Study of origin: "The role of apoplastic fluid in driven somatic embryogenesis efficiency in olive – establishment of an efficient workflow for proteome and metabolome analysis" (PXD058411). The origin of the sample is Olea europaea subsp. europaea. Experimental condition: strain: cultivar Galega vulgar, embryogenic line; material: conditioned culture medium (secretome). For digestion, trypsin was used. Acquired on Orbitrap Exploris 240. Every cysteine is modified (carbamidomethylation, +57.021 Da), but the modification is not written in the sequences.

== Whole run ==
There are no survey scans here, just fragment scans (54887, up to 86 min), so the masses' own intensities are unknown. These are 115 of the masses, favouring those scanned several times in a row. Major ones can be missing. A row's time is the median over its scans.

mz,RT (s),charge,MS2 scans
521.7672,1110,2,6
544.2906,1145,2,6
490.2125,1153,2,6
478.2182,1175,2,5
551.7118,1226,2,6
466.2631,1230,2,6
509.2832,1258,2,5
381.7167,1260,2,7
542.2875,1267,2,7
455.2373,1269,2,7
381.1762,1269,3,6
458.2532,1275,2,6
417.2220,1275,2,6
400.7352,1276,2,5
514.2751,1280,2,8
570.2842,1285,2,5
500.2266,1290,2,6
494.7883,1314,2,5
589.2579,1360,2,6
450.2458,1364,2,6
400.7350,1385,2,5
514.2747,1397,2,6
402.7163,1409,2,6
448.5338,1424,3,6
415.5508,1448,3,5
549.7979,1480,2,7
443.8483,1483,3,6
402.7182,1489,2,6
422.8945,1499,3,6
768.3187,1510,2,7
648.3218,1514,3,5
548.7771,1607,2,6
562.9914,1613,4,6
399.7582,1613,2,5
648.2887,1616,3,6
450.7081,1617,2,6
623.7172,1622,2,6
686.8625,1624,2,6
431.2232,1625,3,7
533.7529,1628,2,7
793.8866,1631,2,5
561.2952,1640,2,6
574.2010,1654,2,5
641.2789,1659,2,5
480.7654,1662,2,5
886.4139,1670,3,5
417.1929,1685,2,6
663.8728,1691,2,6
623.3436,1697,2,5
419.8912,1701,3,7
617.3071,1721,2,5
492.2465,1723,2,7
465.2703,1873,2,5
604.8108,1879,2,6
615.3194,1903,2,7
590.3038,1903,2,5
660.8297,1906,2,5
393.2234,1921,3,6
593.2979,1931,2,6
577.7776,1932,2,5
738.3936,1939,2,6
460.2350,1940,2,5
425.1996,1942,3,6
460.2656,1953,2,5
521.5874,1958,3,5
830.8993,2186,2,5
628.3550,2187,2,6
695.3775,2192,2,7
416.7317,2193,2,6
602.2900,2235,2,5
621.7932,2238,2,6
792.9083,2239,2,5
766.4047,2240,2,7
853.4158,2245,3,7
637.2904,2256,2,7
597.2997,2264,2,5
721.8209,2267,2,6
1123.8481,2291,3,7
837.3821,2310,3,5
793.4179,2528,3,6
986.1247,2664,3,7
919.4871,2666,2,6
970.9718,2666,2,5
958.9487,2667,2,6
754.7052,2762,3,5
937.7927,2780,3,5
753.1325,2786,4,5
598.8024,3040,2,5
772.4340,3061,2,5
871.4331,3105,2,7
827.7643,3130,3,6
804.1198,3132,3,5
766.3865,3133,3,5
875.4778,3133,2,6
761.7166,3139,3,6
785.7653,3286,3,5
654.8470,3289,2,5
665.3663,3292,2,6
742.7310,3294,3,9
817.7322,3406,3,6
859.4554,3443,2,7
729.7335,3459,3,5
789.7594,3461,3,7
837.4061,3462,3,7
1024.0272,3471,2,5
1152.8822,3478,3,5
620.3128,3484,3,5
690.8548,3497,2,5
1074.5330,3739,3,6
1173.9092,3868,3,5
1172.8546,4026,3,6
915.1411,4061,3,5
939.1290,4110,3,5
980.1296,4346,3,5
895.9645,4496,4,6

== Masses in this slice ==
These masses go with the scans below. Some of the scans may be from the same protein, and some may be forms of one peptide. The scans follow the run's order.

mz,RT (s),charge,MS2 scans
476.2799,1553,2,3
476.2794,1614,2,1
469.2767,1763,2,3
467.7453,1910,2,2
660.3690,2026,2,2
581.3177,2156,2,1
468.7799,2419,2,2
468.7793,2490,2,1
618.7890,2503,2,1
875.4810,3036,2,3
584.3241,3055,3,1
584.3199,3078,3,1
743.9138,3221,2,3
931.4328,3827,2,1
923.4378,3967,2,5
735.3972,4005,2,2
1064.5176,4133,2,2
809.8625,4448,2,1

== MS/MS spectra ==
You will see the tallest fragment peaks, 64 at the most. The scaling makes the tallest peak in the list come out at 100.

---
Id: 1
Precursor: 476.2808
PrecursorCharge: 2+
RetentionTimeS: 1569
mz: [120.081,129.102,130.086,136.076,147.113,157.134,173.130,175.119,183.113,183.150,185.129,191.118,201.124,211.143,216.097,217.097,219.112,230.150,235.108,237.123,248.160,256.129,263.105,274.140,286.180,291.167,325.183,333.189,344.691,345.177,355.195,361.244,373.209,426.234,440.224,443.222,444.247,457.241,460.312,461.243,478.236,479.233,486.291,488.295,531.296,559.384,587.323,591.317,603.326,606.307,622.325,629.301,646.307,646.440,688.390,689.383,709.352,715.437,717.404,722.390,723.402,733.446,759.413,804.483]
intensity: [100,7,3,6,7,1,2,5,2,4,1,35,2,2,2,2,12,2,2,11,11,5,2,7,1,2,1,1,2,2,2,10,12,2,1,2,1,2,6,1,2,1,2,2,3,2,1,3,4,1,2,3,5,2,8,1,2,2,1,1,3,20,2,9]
Sequences that fit:
1. FASSVVITK, probability 99%
Protein: glycerophosphodiester phosphodiesterase (OLEA9_A085544, A0A8S0PVG8)
Annotated peaks:
ion	m/z
Imm-F	120.081
y1-H2O	129.102
y1-NH3	130.086
y1	147.113
a2	191.118
b2	219.112
y2-H2O	230.150
y2	248.160
internal SSV-H2O	256.129
internal SSV	274.140
internal ASSV	345.177
y3	361.244
internal SSVV	373.209
y4	460.312
y5	559.384
b6	591.317
y7-H2O	715.437
y7	733.446
y8	804.483

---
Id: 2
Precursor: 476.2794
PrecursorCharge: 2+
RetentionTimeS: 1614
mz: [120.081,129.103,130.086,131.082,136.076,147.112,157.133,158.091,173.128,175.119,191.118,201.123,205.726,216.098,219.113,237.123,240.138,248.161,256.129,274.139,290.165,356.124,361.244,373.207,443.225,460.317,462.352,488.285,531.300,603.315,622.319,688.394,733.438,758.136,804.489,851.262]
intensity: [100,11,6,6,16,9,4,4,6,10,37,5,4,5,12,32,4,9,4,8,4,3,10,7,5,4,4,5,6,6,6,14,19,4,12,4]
Same precursor as scan 1. Recurring here: scan 1's b2, y1, y2, y3, y4, y7 and y8.
Sequences that fit:
1. FASSVVITK, probability 99%
Protein: glycerophosphodiester phosphodiesterase (OLEA9_A085544, A0A8S0PVG8)
Annotated peaks:
ion	m/z
Imm-F	120.081
y1-H2O	129.103
y1-NH3	130.086
y1	147.112
a2	191.118
b2	219.113
y2	248.161
internal SSV-H2O	256.129
internal SSV	274.139
y3	361.244
internal SSVV	373.207
y4	460.317
y7	733.438
y8	804.489

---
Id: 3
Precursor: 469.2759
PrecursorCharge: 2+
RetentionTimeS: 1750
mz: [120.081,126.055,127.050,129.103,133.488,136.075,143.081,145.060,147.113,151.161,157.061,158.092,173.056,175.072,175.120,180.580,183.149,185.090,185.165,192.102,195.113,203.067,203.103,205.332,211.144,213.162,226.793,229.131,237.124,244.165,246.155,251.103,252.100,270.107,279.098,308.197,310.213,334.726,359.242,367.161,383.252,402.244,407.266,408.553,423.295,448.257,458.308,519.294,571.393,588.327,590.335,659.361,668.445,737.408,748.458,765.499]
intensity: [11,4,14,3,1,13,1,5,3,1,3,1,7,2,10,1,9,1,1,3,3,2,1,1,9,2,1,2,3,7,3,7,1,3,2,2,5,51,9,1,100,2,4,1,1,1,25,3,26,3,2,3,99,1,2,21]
Sequences that fit:
1. GDPPLVIAR, probability 99%
Protein: glycerophosphodiester phosphodiesterase (OLEA9_A085544, A0A8S0PVG8)
Annotated peaks:
ion	m/z
a2	145.060
y1-NH3	158.092
b2	173.056
y1	175.120
internal PL-CO	183.149
internal PP	195.113
internal PL	211.144
y2-NH3	229.131
y2	246.155
b3-H2O	252.100
b3	270.107
internal PPL	308.197
internal PLV	310.213
y6^2+	334.726
y3	359.242
b4	367.161
y7^2+	383.252
internal PPLV	407.266
internal PLVI	423.295
y4	458.308
y5	571.393
y6	668.445
y7	765.499

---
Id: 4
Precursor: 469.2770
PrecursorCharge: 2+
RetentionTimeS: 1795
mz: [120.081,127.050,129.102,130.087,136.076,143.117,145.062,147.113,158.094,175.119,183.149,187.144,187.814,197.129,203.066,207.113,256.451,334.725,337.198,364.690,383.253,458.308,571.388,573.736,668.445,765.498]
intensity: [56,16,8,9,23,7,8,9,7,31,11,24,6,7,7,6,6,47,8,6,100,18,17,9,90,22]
The same precursor as scan 3. The peaks in common include that scan's y1, y4, y5, y6, y6^2+, y7 and y7^2+.
Sequences that fit:
1. GDPPLVIAR, probability 99%
Protein: glycerophosphodiester phosphodiesterase (OLEA9_A085544, A0A8S0PVG8)
Annotated peaks:
ion	m/z
a2	145.062
y1-NH3	158.094
y1	175.119
y6^2+	334.725
y7^2+	383.253
y4	458.308
y5	571.388
y6	668.445
y7	765.498

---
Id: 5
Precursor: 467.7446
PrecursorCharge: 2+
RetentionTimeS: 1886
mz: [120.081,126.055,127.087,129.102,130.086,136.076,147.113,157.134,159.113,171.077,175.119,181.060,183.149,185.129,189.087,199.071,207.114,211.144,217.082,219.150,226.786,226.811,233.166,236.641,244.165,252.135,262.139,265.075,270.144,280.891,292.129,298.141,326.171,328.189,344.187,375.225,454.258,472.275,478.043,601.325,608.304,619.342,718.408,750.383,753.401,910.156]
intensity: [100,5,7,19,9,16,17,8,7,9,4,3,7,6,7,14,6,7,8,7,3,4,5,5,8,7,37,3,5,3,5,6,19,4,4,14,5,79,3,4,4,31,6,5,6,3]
Sequences that fit:
1. ESVFPLDK, probability 90%
Protein: glycerophosphodiester phosphodiesterase (OLEA9_A085544, A0A8S0PVG8)
Annotated peaks:
ion	m/z
Imm-F	120.081
y1-H2O	129.102
y1-NH3	130.086
y1	147.113
internal PL-CO	183.149
a2	189.087
b2-H2O	199.071
internal PL	211.144
b2	217.082
y4^2+	236.641
y2	262.139
b3-H2O	298.141
internal PLD	326.171
y3	375.225
y4-H2O	454.258
y4	472.275
y5-H2O	601.325
y5	619.342
y6	718.408

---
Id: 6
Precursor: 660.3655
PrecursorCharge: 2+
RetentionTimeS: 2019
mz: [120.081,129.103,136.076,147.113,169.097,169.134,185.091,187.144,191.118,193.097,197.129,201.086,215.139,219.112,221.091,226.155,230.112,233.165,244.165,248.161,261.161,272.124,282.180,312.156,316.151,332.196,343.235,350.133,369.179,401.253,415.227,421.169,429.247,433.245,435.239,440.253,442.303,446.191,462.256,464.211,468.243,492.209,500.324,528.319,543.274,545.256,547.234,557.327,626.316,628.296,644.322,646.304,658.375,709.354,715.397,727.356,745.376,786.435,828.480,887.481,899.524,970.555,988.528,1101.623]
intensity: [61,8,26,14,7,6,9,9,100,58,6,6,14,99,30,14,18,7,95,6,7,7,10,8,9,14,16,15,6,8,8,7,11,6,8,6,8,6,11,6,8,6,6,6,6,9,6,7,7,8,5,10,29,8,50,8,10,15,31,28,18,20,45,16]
Sequences that fit:
1. AFLTTQTDVVPK, probability 99%
Protein: glycerophosphodiester phosphodiesterase (OLEA9_A085544, A0A8S0PVG8)
Annotated peaks:
ion	m/z
Imm-F	120.081
y1-H2O	129.103
y1	147.113
internal VP-CO	169.134
internal LT-CO	187.144
a2	191.118
internal VP	197.129
internal LT	215.139
b2	219.112
y2-H2O	226.155
internal TQ	230.112
internal FL-CO	233.165
y2	244.165
internal FL	261.161
internal TDV	316.151
b3	332.196
y3	343.235
b4	433.245
y8-H2O^2+	435.239
y4	442.303
y5	557.327
y6	658.375
y7	786.435
y8	887.481
y9	988.528
y10	1101.623

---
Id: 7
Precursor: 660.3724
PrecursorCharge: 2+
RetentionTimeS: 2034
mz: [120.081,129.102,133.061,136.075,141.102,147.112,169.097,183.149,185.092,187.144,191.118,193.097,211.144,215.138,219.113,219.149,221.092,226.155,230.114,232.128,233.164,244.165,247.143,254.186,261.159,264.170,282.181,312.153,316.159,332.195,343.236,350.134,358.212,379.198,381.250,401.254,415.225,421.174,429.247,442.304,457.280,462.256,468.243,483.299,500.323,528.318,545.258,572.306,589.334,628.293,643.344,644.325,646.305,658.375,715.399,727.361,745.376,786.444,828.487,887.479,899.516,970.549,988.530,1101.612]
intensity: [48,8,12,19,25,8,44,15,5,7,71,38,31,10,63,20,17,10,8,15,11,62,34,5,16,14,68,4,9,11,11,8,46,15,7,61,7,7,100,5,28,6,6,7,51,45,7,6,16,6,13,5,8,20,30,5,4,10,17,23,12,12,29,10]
Same precursor as scan 6 and at about the same time. The peaks in common include scan 6's y2, y3, y4, y6, y7, y8, y9 and y10.
Sequences that fit:
1. AFLTTQTDVVPK, probability 90%
Protein: glycerophosphodiester phosphodiesterase (OLEA9_A085544, A0A8S0PVG8)
Annotated peaks:
ion	m/z
Imm-F	120.081
y1-H2O	129.102
y1	147.112
a2	191.118
b2	219.113
y2-H2O	226.155
y2	244.165
b3	332.195
y3	343.236
y4	442.304
y6	658.375
b7-H2O	745.376
y7	786.444
y8	887.479
y9	988.530
y10	1101.612

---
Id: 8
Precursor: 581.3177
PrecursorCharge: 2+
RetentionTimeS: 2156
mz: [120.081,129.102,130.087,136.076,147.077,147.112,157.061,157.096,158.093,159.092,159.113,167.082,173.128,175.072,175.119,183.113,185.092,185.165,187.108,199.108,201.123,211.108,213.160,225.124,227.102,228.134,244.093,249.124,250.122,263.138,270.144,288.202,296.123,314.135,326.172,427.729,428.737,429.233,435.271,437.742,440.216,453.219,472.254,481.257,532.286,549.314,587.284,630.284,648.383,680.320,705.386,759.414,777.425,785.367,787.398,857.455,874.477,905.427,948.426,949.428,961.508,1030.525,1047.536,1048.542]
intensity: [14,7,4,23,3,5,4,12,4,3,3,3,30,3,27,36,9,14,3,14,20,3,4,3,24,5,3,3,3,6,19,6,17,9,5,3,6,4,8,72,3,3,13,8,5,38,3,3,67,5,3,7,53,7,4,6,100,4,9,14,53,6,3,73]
Sequences that fit:
1. ISSPEVNFLR, probability 99%
Protein: glycerophosphodiester phosphodiesterase (OLEA9_A085544, A0A8S0PVG8)
Annotated peaks:
ion	m/z
Imm-F	120.081
internal SS-CO	147.077
internal SS-H2O	157.061
internal SP-CO	157.096
y1-NH3	158.093
internal SP-H2O	167.082
a2	173.128
internal SS	175.072
y1	175.119
b2-H2O	183.113
internal SP	185.092
internal PE-CO	199.108
b2	201.123
internal PE	227.102
b3-H2O	270.144
y2	288.202
internal SPE-H2O	296.123
internal SPE	314.135
internal PEV	326.172
y7-H2O^2+	428.737
y7-NH3^2+	429.233
y3	435.271
y7^2+	437.742
internal PEVN	440.216
y8-H2O^2+	472.254
y8^2+	481.257
y4-NH3	532.286
y4	549.314
internal PEVNF	587.284
y5	648.383
y6-H2O	759.414
y6	777.425
y7-NH3	857.455
y7	874.477
y8	961.508
y9-H2O	1030.525
y9	1048.542

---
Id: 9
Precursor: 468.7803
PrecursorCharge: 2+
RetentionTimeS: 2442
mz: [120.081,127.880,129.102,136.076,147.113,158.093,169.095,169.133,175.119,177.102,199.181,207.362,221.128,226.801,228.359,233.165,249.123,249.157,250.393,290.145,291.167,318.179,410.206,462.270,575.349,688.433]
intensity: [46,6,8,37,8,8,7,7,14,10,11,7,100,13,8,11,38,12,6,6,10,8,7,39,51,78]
Sequences that fit:
1. TFIISLSR, probability 80%
Protein: glycerophosphodiester phosphodiesterase (OLEA9_A085544, A0A8S0PVG8), if the peptide is right
Annotated peaks:
ion	m/z
Imm-F	120.081
y1-NH3	158.093
y1	175.119
a2	221.128
b2	249.123
y4	462.270
y5	575.349
y6	688.433

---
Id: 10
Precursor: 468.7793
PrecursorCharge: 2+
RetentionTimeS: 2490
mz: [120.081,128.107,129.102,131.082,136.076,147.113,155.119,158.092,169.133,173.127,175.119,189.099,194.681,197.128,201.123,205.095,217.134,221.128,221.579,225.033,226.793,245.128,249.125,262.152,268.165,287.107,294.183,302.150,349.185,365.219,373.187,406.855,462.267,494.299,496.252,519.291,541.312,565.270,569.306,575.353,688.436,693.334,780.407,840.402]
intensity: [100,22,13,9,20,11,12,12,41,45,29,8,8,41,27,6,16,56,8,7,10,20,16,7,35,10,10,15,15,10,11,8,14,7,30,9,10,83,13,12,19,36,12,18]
Sequences that fit:
1. TFIISLSR, probability 85%
Protein: glycerophosphodiester phosphodiesterase (OLEA9_A085544, A0A8S0PVG8)
Annotated peaks:
ion	m/z
Imm-F	120.081
y1-NH3	158.092
y1	175.119
a2	221.128
y2-NH3	245.128
b2	249.125
y2	262.152
y4	462.267
y5	575.353
y6	688.436

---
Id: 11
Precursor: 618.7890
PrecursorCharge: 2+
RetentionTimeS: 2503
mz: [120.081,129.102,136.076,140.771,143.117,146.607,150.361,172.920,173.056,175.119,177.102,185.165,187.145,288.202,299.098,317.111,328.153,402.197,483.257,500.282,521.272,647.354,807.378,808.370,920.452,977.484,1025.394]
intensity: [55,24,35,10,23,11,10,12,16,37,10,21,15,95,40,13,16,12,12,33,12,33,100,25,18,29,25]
Sequences that fit:
1. DGSGICFPDLR, probability 99%
Protein: glycerophosphodiester phosphodiesterase (OLEA9_A085544, A0A8S0PVG8)
Annotated peaks:
ion	m/z
Imm-F	120.081
b2	173.056
y1	175.119
y2	288.202
b4-H2O	299.098
b4	317.111
y4-NH3	483.257
y4	500.282
y5	647.354
y6	807.378
y7	920.452
y8	977.484

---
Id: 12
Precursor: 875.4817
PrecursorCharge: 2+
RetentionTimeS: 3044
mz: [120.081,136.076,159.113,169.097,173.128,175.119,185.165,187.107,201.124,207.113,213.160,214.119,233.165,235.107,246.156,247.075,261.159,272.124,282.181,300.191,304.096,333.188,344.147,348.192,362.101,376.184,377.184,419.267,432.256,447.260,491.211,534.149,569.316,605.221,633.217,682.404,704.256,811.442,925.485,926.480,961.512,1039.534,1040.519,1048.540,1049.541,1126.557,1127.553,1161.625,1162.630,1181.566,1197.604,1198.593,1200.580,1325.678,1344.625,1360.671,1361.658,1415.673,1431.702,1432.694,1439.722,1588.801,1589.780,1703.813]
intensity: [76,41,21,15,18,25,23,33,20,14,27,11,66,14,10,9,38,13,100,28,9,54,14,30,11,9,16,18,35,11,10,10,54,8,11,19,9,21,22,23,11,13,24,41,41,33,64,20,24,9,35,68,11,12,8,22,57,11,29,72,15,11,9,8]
Against scan 8, the neutral mass is about 588.33 Da heavier. The peaks in common include scan 8's y1, y8 and y9.
Sequences that fit:
1. VIVNYISSPEVNFLR, probability 80%
Protein: glycerophosphodiester phosphodiesterase (OLEA9_A085544, A0A8S0PVG8), if the peptide is right
Annotated peaks:
ion	m/z
Imm-F	120.081
Imm-Y	136.076
y1	175.119
a2	185.165
b2	213.160
y8	961.512
y9	1048.540
y9 isotope	1049.541
y10	1161.625
y10 isotope	1162.630
Probable co-eluting peptide: VSLFIDDMDGVAYASNNEIHVSAR, charge 3, m/z 875.09; its peaks: b2 187.107, y2 246.156, b3 300.191, y3 333.188, y4 432.256, b4 447.260, y5 569.316, y6 682.404, y7 811.442, y8 925.485, y9 1039.534, y10 1126.557, y11 1197.604, y13 1431.702

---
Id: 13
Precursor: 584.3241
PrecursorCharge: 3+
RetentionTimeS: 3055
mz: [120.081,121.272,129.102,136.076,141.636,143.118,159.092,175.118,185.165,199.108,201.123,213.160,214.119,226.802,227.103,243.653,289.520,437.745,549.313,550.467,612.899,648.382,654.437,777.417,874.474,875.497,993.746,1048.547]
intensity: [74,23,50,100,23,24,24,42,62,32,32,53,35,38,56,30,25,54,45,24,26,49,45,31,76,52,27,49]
Sequences that fit:
1. VIVNYISSPEVNFLR isolated at M+1, probability 98%
Protein: glycerophosphodiester phosphodiesterase (OLEA9_A085544, A0A8S0PVG8)
Annotated peaks:
ion	m/z
Imm-F	120.081
Imm-Y	136.076
y1	175.118
a2	185.165
internal PE-CO	199.108
internal IS	201.123
b2	213.160
internal VN	214.119
internal PE	227.103
y7^2+	437.745
y4	549.313
y5	648.382
y6	777.417
y7	874.474
y9	1048.547

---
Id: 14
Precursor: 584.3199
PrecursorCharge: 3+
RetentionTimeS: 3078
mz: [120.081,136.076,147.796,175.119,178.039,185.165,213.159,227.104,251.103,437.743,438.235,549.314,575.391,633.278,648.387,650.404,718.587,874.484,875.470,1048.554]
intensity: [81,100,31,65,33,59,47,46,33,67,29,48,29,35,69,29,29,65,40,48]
Compared with scan 8, the neutral mass is about 589.32 Da heavier. The peaks in common include scan 8's y1, y4, y5, y7, y7^2+ and y9.
Sequences that fit:
1. VIVN(deam)YISSPEVNFLR, probability 65%
2. VIVNYISSPEVNFLR isolated at M+1, probability 25%
Deamidation and a 13C precursor both add about 1 Da.
Protein: glycerophosphodiester phosphodiesterase (OLEA9_A085544, A0A8S0PVG8)
Annotated peaks under the best match:
ion	m/z
Imm-F	120.081
Imm-Y	136.076
y1	175.119
a2	185.165
b2	213.159
internal PE	227.104
y7^2+	437.743
y4	549.314
y5	648.387
y7	874.484
y9	1048.554

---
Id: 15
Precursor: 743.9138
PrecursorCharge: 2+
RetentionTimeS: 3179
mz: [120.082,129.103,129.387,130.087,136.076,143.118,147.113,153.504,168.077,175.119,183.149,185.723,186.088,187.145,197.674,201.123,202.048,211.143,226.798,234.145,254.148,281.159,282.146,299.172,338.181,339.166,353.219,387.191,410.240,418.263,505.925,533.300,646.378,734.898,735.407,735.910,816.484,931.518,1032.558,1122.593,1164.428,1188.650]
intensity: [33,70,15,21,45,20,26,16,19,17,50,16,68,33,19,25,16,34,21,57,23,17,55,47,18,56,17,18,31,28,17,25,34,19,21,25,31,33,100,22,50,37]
Sequences that fit:
1. QGLGVTDAVLDALSK, probability 99%
Protein: glycerophosphodiester phosphodiesterase (OLEA9_A085544, A0A8S0PVG8)
Annotated peaks:
ion	m/z
y1-H2O	129.103
y1-NH3	130.087
y1	147.113
b2-H2O	168.077
b2	186.088
internal VT	201.123
y2	234.145
b3-H2O	281.159
b3-NH3	282.146
b3	299.172
b4-H2O	338.181
b4-NH3	339.166
internal VTDA	387.191
y4	418.263
y6	646.378
precursor-H2O^2+	734.898
y8	816.484
y9	931.518
y10	1032.558
y12	1188.650

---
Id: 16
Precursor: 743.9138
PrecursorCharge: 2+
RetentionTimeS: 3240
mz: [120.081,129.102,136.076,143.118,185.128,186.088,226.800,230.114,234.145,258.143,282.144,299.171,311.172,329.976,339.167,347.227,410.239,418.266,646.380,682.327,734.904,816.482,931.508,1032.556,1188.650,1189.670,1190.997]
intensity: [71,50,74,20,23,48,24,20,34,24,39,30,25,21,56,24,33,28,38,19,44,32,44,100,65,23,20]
The same precursor as scan 15. Recurring here: scan 15's b3, y2, y4, y6, y8, y9, y10 and y12.
Sequences that fit:
1. QGLGVTDAVLDALSK, probability 99%
Protein: glycerophosphodiester phosphodiesterase (OLEA9_A085544, A0A8S0PVG8)
Annotated peaks:
ion	m/z
y1-H2O	129.102
internal AL	185.128
b2	186.088
y2	234.145
internal GVT	258.143
b3-NH3	282.144
b3	299.171
b4-NH3	339.167
y3	347.227
y4	418.266
y6	646.380
precursor-H2O^2+	734.904
y8	816.482
y9	931.508
y10	1032.556
y12	1188.650

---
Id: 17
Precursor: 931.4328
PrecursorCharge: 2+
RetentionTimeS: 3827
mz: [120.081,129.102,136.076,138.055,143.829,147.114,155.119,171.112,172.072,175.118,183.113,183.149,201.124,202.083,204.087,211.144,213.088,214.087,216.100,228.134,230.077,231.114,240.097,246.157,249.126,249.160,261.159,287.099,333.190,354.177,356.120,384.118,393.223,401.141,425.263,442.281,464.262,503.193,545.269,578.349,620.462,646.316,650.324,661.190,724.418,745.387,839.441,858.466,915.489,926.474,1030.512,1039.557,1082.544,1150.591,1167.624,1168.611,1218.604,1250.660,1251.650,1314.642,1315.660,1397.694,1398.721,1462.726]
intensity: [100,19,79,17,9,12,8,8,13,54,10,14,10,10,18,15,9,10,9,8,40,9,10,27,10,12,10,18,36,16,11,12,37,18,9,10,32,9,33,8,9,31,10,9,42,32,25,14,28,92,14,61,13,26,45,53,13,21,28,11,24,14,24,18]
Sequences that fit:
1. NDGNFM(ox)QLSDFLAFAR, probability 99%
Protein: a variant or close relative of glycerophosphodiester phosphodiesterase (OLEA9_A085544, A0A8S0PVG8)
Annotated peaks:
ion	m/z
Imm-F	120.081
internal GN	172.072
y1	175.118
internal LS-H2O	183.113
internal LS	201.124
a2	202.083
b2	230.077
y2	246.157
internal FL	261.159
b3	287.099
b4-NH3	384.118
y3	393.223
b4	401.141
y4	464.262
y6	724.418
y7	839.441
y8	926.474
y9	1039.557
y10-NH3	1150.591
y10	1167.624
y11-CH4SO	1250.660
y11	1314.642

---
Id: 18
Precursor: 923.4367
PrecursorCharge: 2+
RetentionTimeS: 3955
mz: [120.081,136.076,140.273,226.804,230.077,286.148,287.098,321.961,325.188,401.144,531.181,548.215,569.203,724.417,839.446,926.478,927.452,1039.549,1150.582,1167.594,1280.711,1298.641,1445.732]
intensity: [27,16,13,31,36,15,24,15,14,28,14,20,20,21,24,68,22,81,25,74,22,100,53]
Against scan 17, the neutral mass is about 15.99 Da lighter. The peaks in common include that scan's b2, b3, b4, y6, y7, y8 and y9. Moved by the same mass: scan 17's y11 to 1298.641.
Sequences that fit:
1. NDGNFMQLSDFLAFAR, probability 99%
Protein: a variant or close relative of glycerophosphodiester phosphodiesterase (OLEA9_A085544, A0A8S0PVG8)
Annotated peaks:
ion	m/z
Imm-F	120.081
b2	230.077
b3	287.098
b4	401.144
b5-NH3	531.181
b5	548.215
y6	724.417
y7	839.446
y8	926.478
y9	1039.549
y10-NH3	1150.582
y11	1298.641
y12	1445.732

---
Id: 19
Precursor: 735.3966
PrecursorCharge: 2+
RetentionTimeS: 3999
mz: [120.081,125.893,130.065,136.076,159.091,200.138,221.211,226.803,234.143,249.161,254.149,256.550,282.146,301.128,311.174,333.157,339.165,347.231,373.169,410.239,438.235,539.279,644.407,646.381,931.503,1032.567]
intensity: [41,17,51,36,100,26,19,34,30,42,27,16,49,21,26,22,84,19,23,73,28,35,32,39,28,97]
Compared with scan 15, this peptide measures about 17.03 Da lighter. Shared peaks include scan 15's y2, y6, y9 and y10. Shifted by that mass: scan 15's b3 to 282.146.
Sequences that fit:
1. (pyro)-QGLGVTDAVLDALSK, probability 99%
Protein: glycerophosphodiester phosphodiesterase (OLEA9_A085544, A0A8S0PVG8)
Annotated peaks:
ion	m/z
y2	234.143
a3	254.149
b3	282.146
a4	311.174
b4	339.165
y3	347.231
internal GVTD	373.169
a5	410.239
b5	438.235
b6	539.279
y6	646.381
y9	931.503
y10	1032.567

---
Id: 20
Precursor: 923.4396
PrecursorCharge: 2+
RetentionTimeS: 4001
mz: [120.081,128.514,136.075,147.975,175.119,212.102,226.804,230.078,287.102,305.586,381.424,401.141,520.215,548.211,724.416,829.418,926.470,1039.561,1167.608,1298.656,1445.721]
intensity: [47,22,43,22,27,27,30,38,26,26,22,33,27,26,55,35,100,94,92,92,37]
The same precursor as scan 18. Shared peaks include scan 18's b3, b4, b5, y6, y8, y9, y11 and y12.
Sequences that fit:
1. NDGNFMQLSDFLAFAR, probability 99%
Protein: a variant or close relative of glycerophosphodiester phosphodiesterase (OLEA9_A085544, A0A8S0PVG8)
Annotated peaks:
ion	m/z
Imm-F	120.081
y1	175.119
b2	230.078
b3	287.102
b4	401.141
a5	520.215
b5	548.211
y6	724.416
y8	926.470
y9	1039.561
y10	1167.608
y11	1298.656
y12	1445.721

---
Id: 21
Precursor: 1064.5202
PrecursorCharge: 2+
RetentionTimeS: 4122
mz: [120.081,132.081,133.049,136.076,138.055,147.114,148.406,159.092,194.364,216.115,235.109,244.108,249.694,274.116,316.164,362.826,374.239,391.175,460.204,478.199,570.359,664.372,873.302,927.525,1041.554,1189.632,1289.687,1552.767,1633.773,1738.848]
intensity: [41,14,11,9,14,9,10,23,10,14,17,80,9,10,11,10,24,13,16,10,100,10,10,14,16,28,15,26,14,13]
Sequences that fit:
1. GWFSVDFTFNDLEPVNLK, probability 90%
Protein: glycerophosphodiester phosphodiesterase (OLEA9_A085544, A0A8S0PVG8)
Annotated peaks:
ion	m/z
Imm-F	120.081
y1	147.114
Imm-W	159.092
a2	216.115
internal FS	235.109
b2	244.108
y3	374.239
b3	391.175
b4-H2O	460.204
y5	570.359
y8	927.525
y9	1041.554
y11	1289.687

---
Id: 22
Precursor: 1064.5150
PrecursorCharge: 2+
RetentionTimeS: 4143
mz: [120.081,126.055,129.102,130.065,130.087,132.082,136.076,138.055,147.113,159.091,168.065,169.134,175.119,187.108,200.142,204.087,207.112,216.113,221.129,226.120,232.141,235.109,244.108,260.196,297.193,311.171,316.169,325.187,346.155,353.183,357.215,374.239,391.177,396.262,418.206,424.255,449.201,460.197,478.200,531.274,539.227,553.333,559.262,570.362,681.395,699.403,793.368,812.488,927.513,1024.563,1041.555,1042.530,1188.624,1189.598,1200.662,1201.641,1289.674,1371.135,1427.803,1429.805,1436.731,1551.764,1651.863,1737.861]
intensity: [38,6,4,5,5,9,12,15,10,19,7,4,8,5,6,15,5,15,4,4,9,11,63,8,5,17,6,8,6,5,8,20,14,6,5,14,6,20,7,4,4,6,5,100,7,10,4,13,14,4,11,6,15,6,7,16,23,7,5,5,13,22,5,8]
The same precursor as scan 21 and at about the same time. Shared peaks include scan 21's b2, b3, y1, y3, y5, y8, y9 and y11.
Sequences that fit:
1. GWFSVDFTFNDLEPVNLK, probability 90%
Protein: glycerophosphodiester phosphodiesterase (OLEA9_A085544, A0A8S0PVG8)
Annotated peaks:
ion	m/z
Imm-F	120.081
y1-H2O	129.102
y1-NH3	130.087
y1	147.113
Imm-W	159.091
internal SV	187.108
internal FS-CO	207.112
a2	216.113
internal FS	235.109
b2	244.108
y2	260.196
internal PVN	311.171
y3-NH3	357.215
y3	374.239
b3	391.177
internal PVNL	424.255
internal FSVD	449.201
b4-H2O	460.197
y5-NH3	553.333
b5-H2O	559.262
y5	570.362
y6-H2O	681.395
y6	699.403
y7	812.488
y8	927.513
y9	1041.555
y10	1188.624
y11	1289.674
y12	1436.731
y13	1551.764
y15	1737.861

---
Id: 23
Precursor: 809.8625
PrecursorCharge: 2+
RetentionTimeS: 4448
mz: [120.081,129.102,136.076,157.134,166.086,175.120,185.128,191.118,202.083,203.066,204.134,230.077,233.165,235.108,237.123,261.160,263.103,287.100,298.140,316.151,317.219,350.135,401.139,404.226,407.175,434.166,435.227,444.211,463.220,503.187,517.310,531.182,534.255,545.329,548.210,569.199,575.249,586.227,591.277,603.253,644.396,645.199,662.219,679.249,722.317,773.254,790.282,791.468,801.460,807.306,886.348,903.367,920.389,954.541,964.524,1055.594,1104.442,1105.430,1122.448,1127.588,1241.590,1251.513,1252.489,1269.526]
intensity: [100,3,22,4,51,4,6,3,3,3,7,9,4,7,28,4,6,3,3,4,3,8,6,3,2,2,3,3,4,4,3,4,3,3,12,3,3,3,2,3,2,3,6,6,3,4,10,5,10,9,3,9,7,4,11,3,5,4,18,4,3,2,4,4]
Relative to scan 18, this peptide measures about 227.15 Da lighter. Shared peaks include scan 18's b2, b3, b4 and b5.
Sequences that fit:
1. NDGNFMQLSDFLAF, probability 99%
Protein: a variant or close relative of glycerophosphodiester phosphodiesterase (OLEA9_A085544, A0A8S0PVG8)
Annotated peaks:
ion	m/z
Imm-F	120.081
internal LA-CO	157.134
y1	166.086
internal LA	185.128
a2	202.083
internal SD	203.066
b2	230.077
internal FL-CO	233.165
internal DF-CO	235.108
y2	237.123
internal FL	261.160
internal DF	263.103
b3	287.100
internal LSD-H2O	298.140
internal LSD	316.151
internal SDF	350.135
b4	401.139
internal FMQ	407.175
internal DGNF	434.166
internal QLSD	444.211
internal LSDF	463.220
b5-NH3	531.182
b5	548.210
b6-NH3	662.219
b6	679.249
b7-NH3	790.282
b7	807.306
b8-NH3	903.367
b8	920.389
b10-H2O	1104.442
b10-NH3	1105.430
b10	1122.448
b11-H2O	1251.513
b11-NH3	1252.489
b11	1269.526

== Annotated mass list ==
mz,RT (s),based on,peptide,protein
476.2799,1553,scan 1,FASSVVITK,glycerophosphodiester phosphodiesterase (A0A8S0PVG8)
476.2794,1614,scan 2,FASSVVITK,glycerophosphodiester phosphodiesterase (A0A8S0PVG8)
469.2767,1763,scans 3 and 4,GDPPLVIAR,glycerophosphodiester phosphodiesterase (A0A8S0PVG8)
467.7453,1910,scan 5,ESVFPLDK,glycerophosphodiester phosphodiesterase (A0A8S0PVG8)
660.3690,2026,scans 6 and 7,AFLTTQTDVVPK,glycerophosphodiester phosphodiesterase (A0A8S0PVG8)
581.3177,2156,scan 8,ISSPEVNFLR,glycerophosphodiester phosphodiesterase (A0A8S0PVG8)
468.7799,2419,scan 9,TFIISLSR (uncertain),"glycerophosphodiester phosphodiesterase (A0A8S0PVG8), if the peptide is right"
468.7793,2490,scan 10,TFIISLSR,glycerophosphodiester phosphodiesterase (A0A8S0PVG8)
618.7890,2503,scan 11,DGSGICFPDLR,glycerophosphodiester phosphodiesterase (A0A8S0PVG8)
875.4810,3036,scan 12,VIVNYISSPEVNFLR (uncertain),"glycerophosphodiester phosphodiesterase (A0A8S0PVG8), if the peptide is right"
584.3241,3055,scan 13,VIVNYISSPEVNFLR isolated at M+1,glycerophosphodiester phosphodiesterase (A0A8S0PVG8)
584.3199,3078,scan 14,VIVN(deam)YISSPEVNFLR (uncertain),glycerophosphodiester phosphodiesterase (A0A8S0PVG8)
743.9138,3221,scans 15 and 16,QGLGVTDAVLDALSK,glycerophosphodiester phosphodiesterase (A0A8S0PVG8)
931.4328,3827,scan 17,NDGNFM(ox)QLSDFLAFAR,a variant or close relative of glycerophosphodiester phosphodiesterase (A0A8S0PVG8)
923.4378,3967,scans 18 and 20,NDGNFMQLSDFLAFAR,a variant or close relative of glycerophosphodiester phosphodiesterase (A0A8S0PVG8)
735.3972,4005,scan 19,(pyro)-QGLGVTDAVLDALSK,glycerophosphodiester phosphodiesterase (A0A8S0PVG8)
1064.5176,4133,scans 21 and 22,GWFSVDFTFNDLEPVNLK,glycerophosphodiester phosphodiesterase (A0A8S0PVG8)
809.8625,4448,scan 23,NDGNFMQLSDFLAF,a variant or close relative of glycerophosphodiester phosphodiesterase (A0A8S0PVG8)

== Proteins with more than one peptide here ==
- Scans 1, 2, 3, 4, 5, 6, 7, 8, 10, 11, 13, 14, 15, 16, 17, 18, 19, 20, 21, 22 and 23: 12 peptides of glycerophosphodiester phosphodiesterase (OLEA9_A085544, A0A8S0PVG8) or of its close relatives. Scans 9 and 12 may belong here too.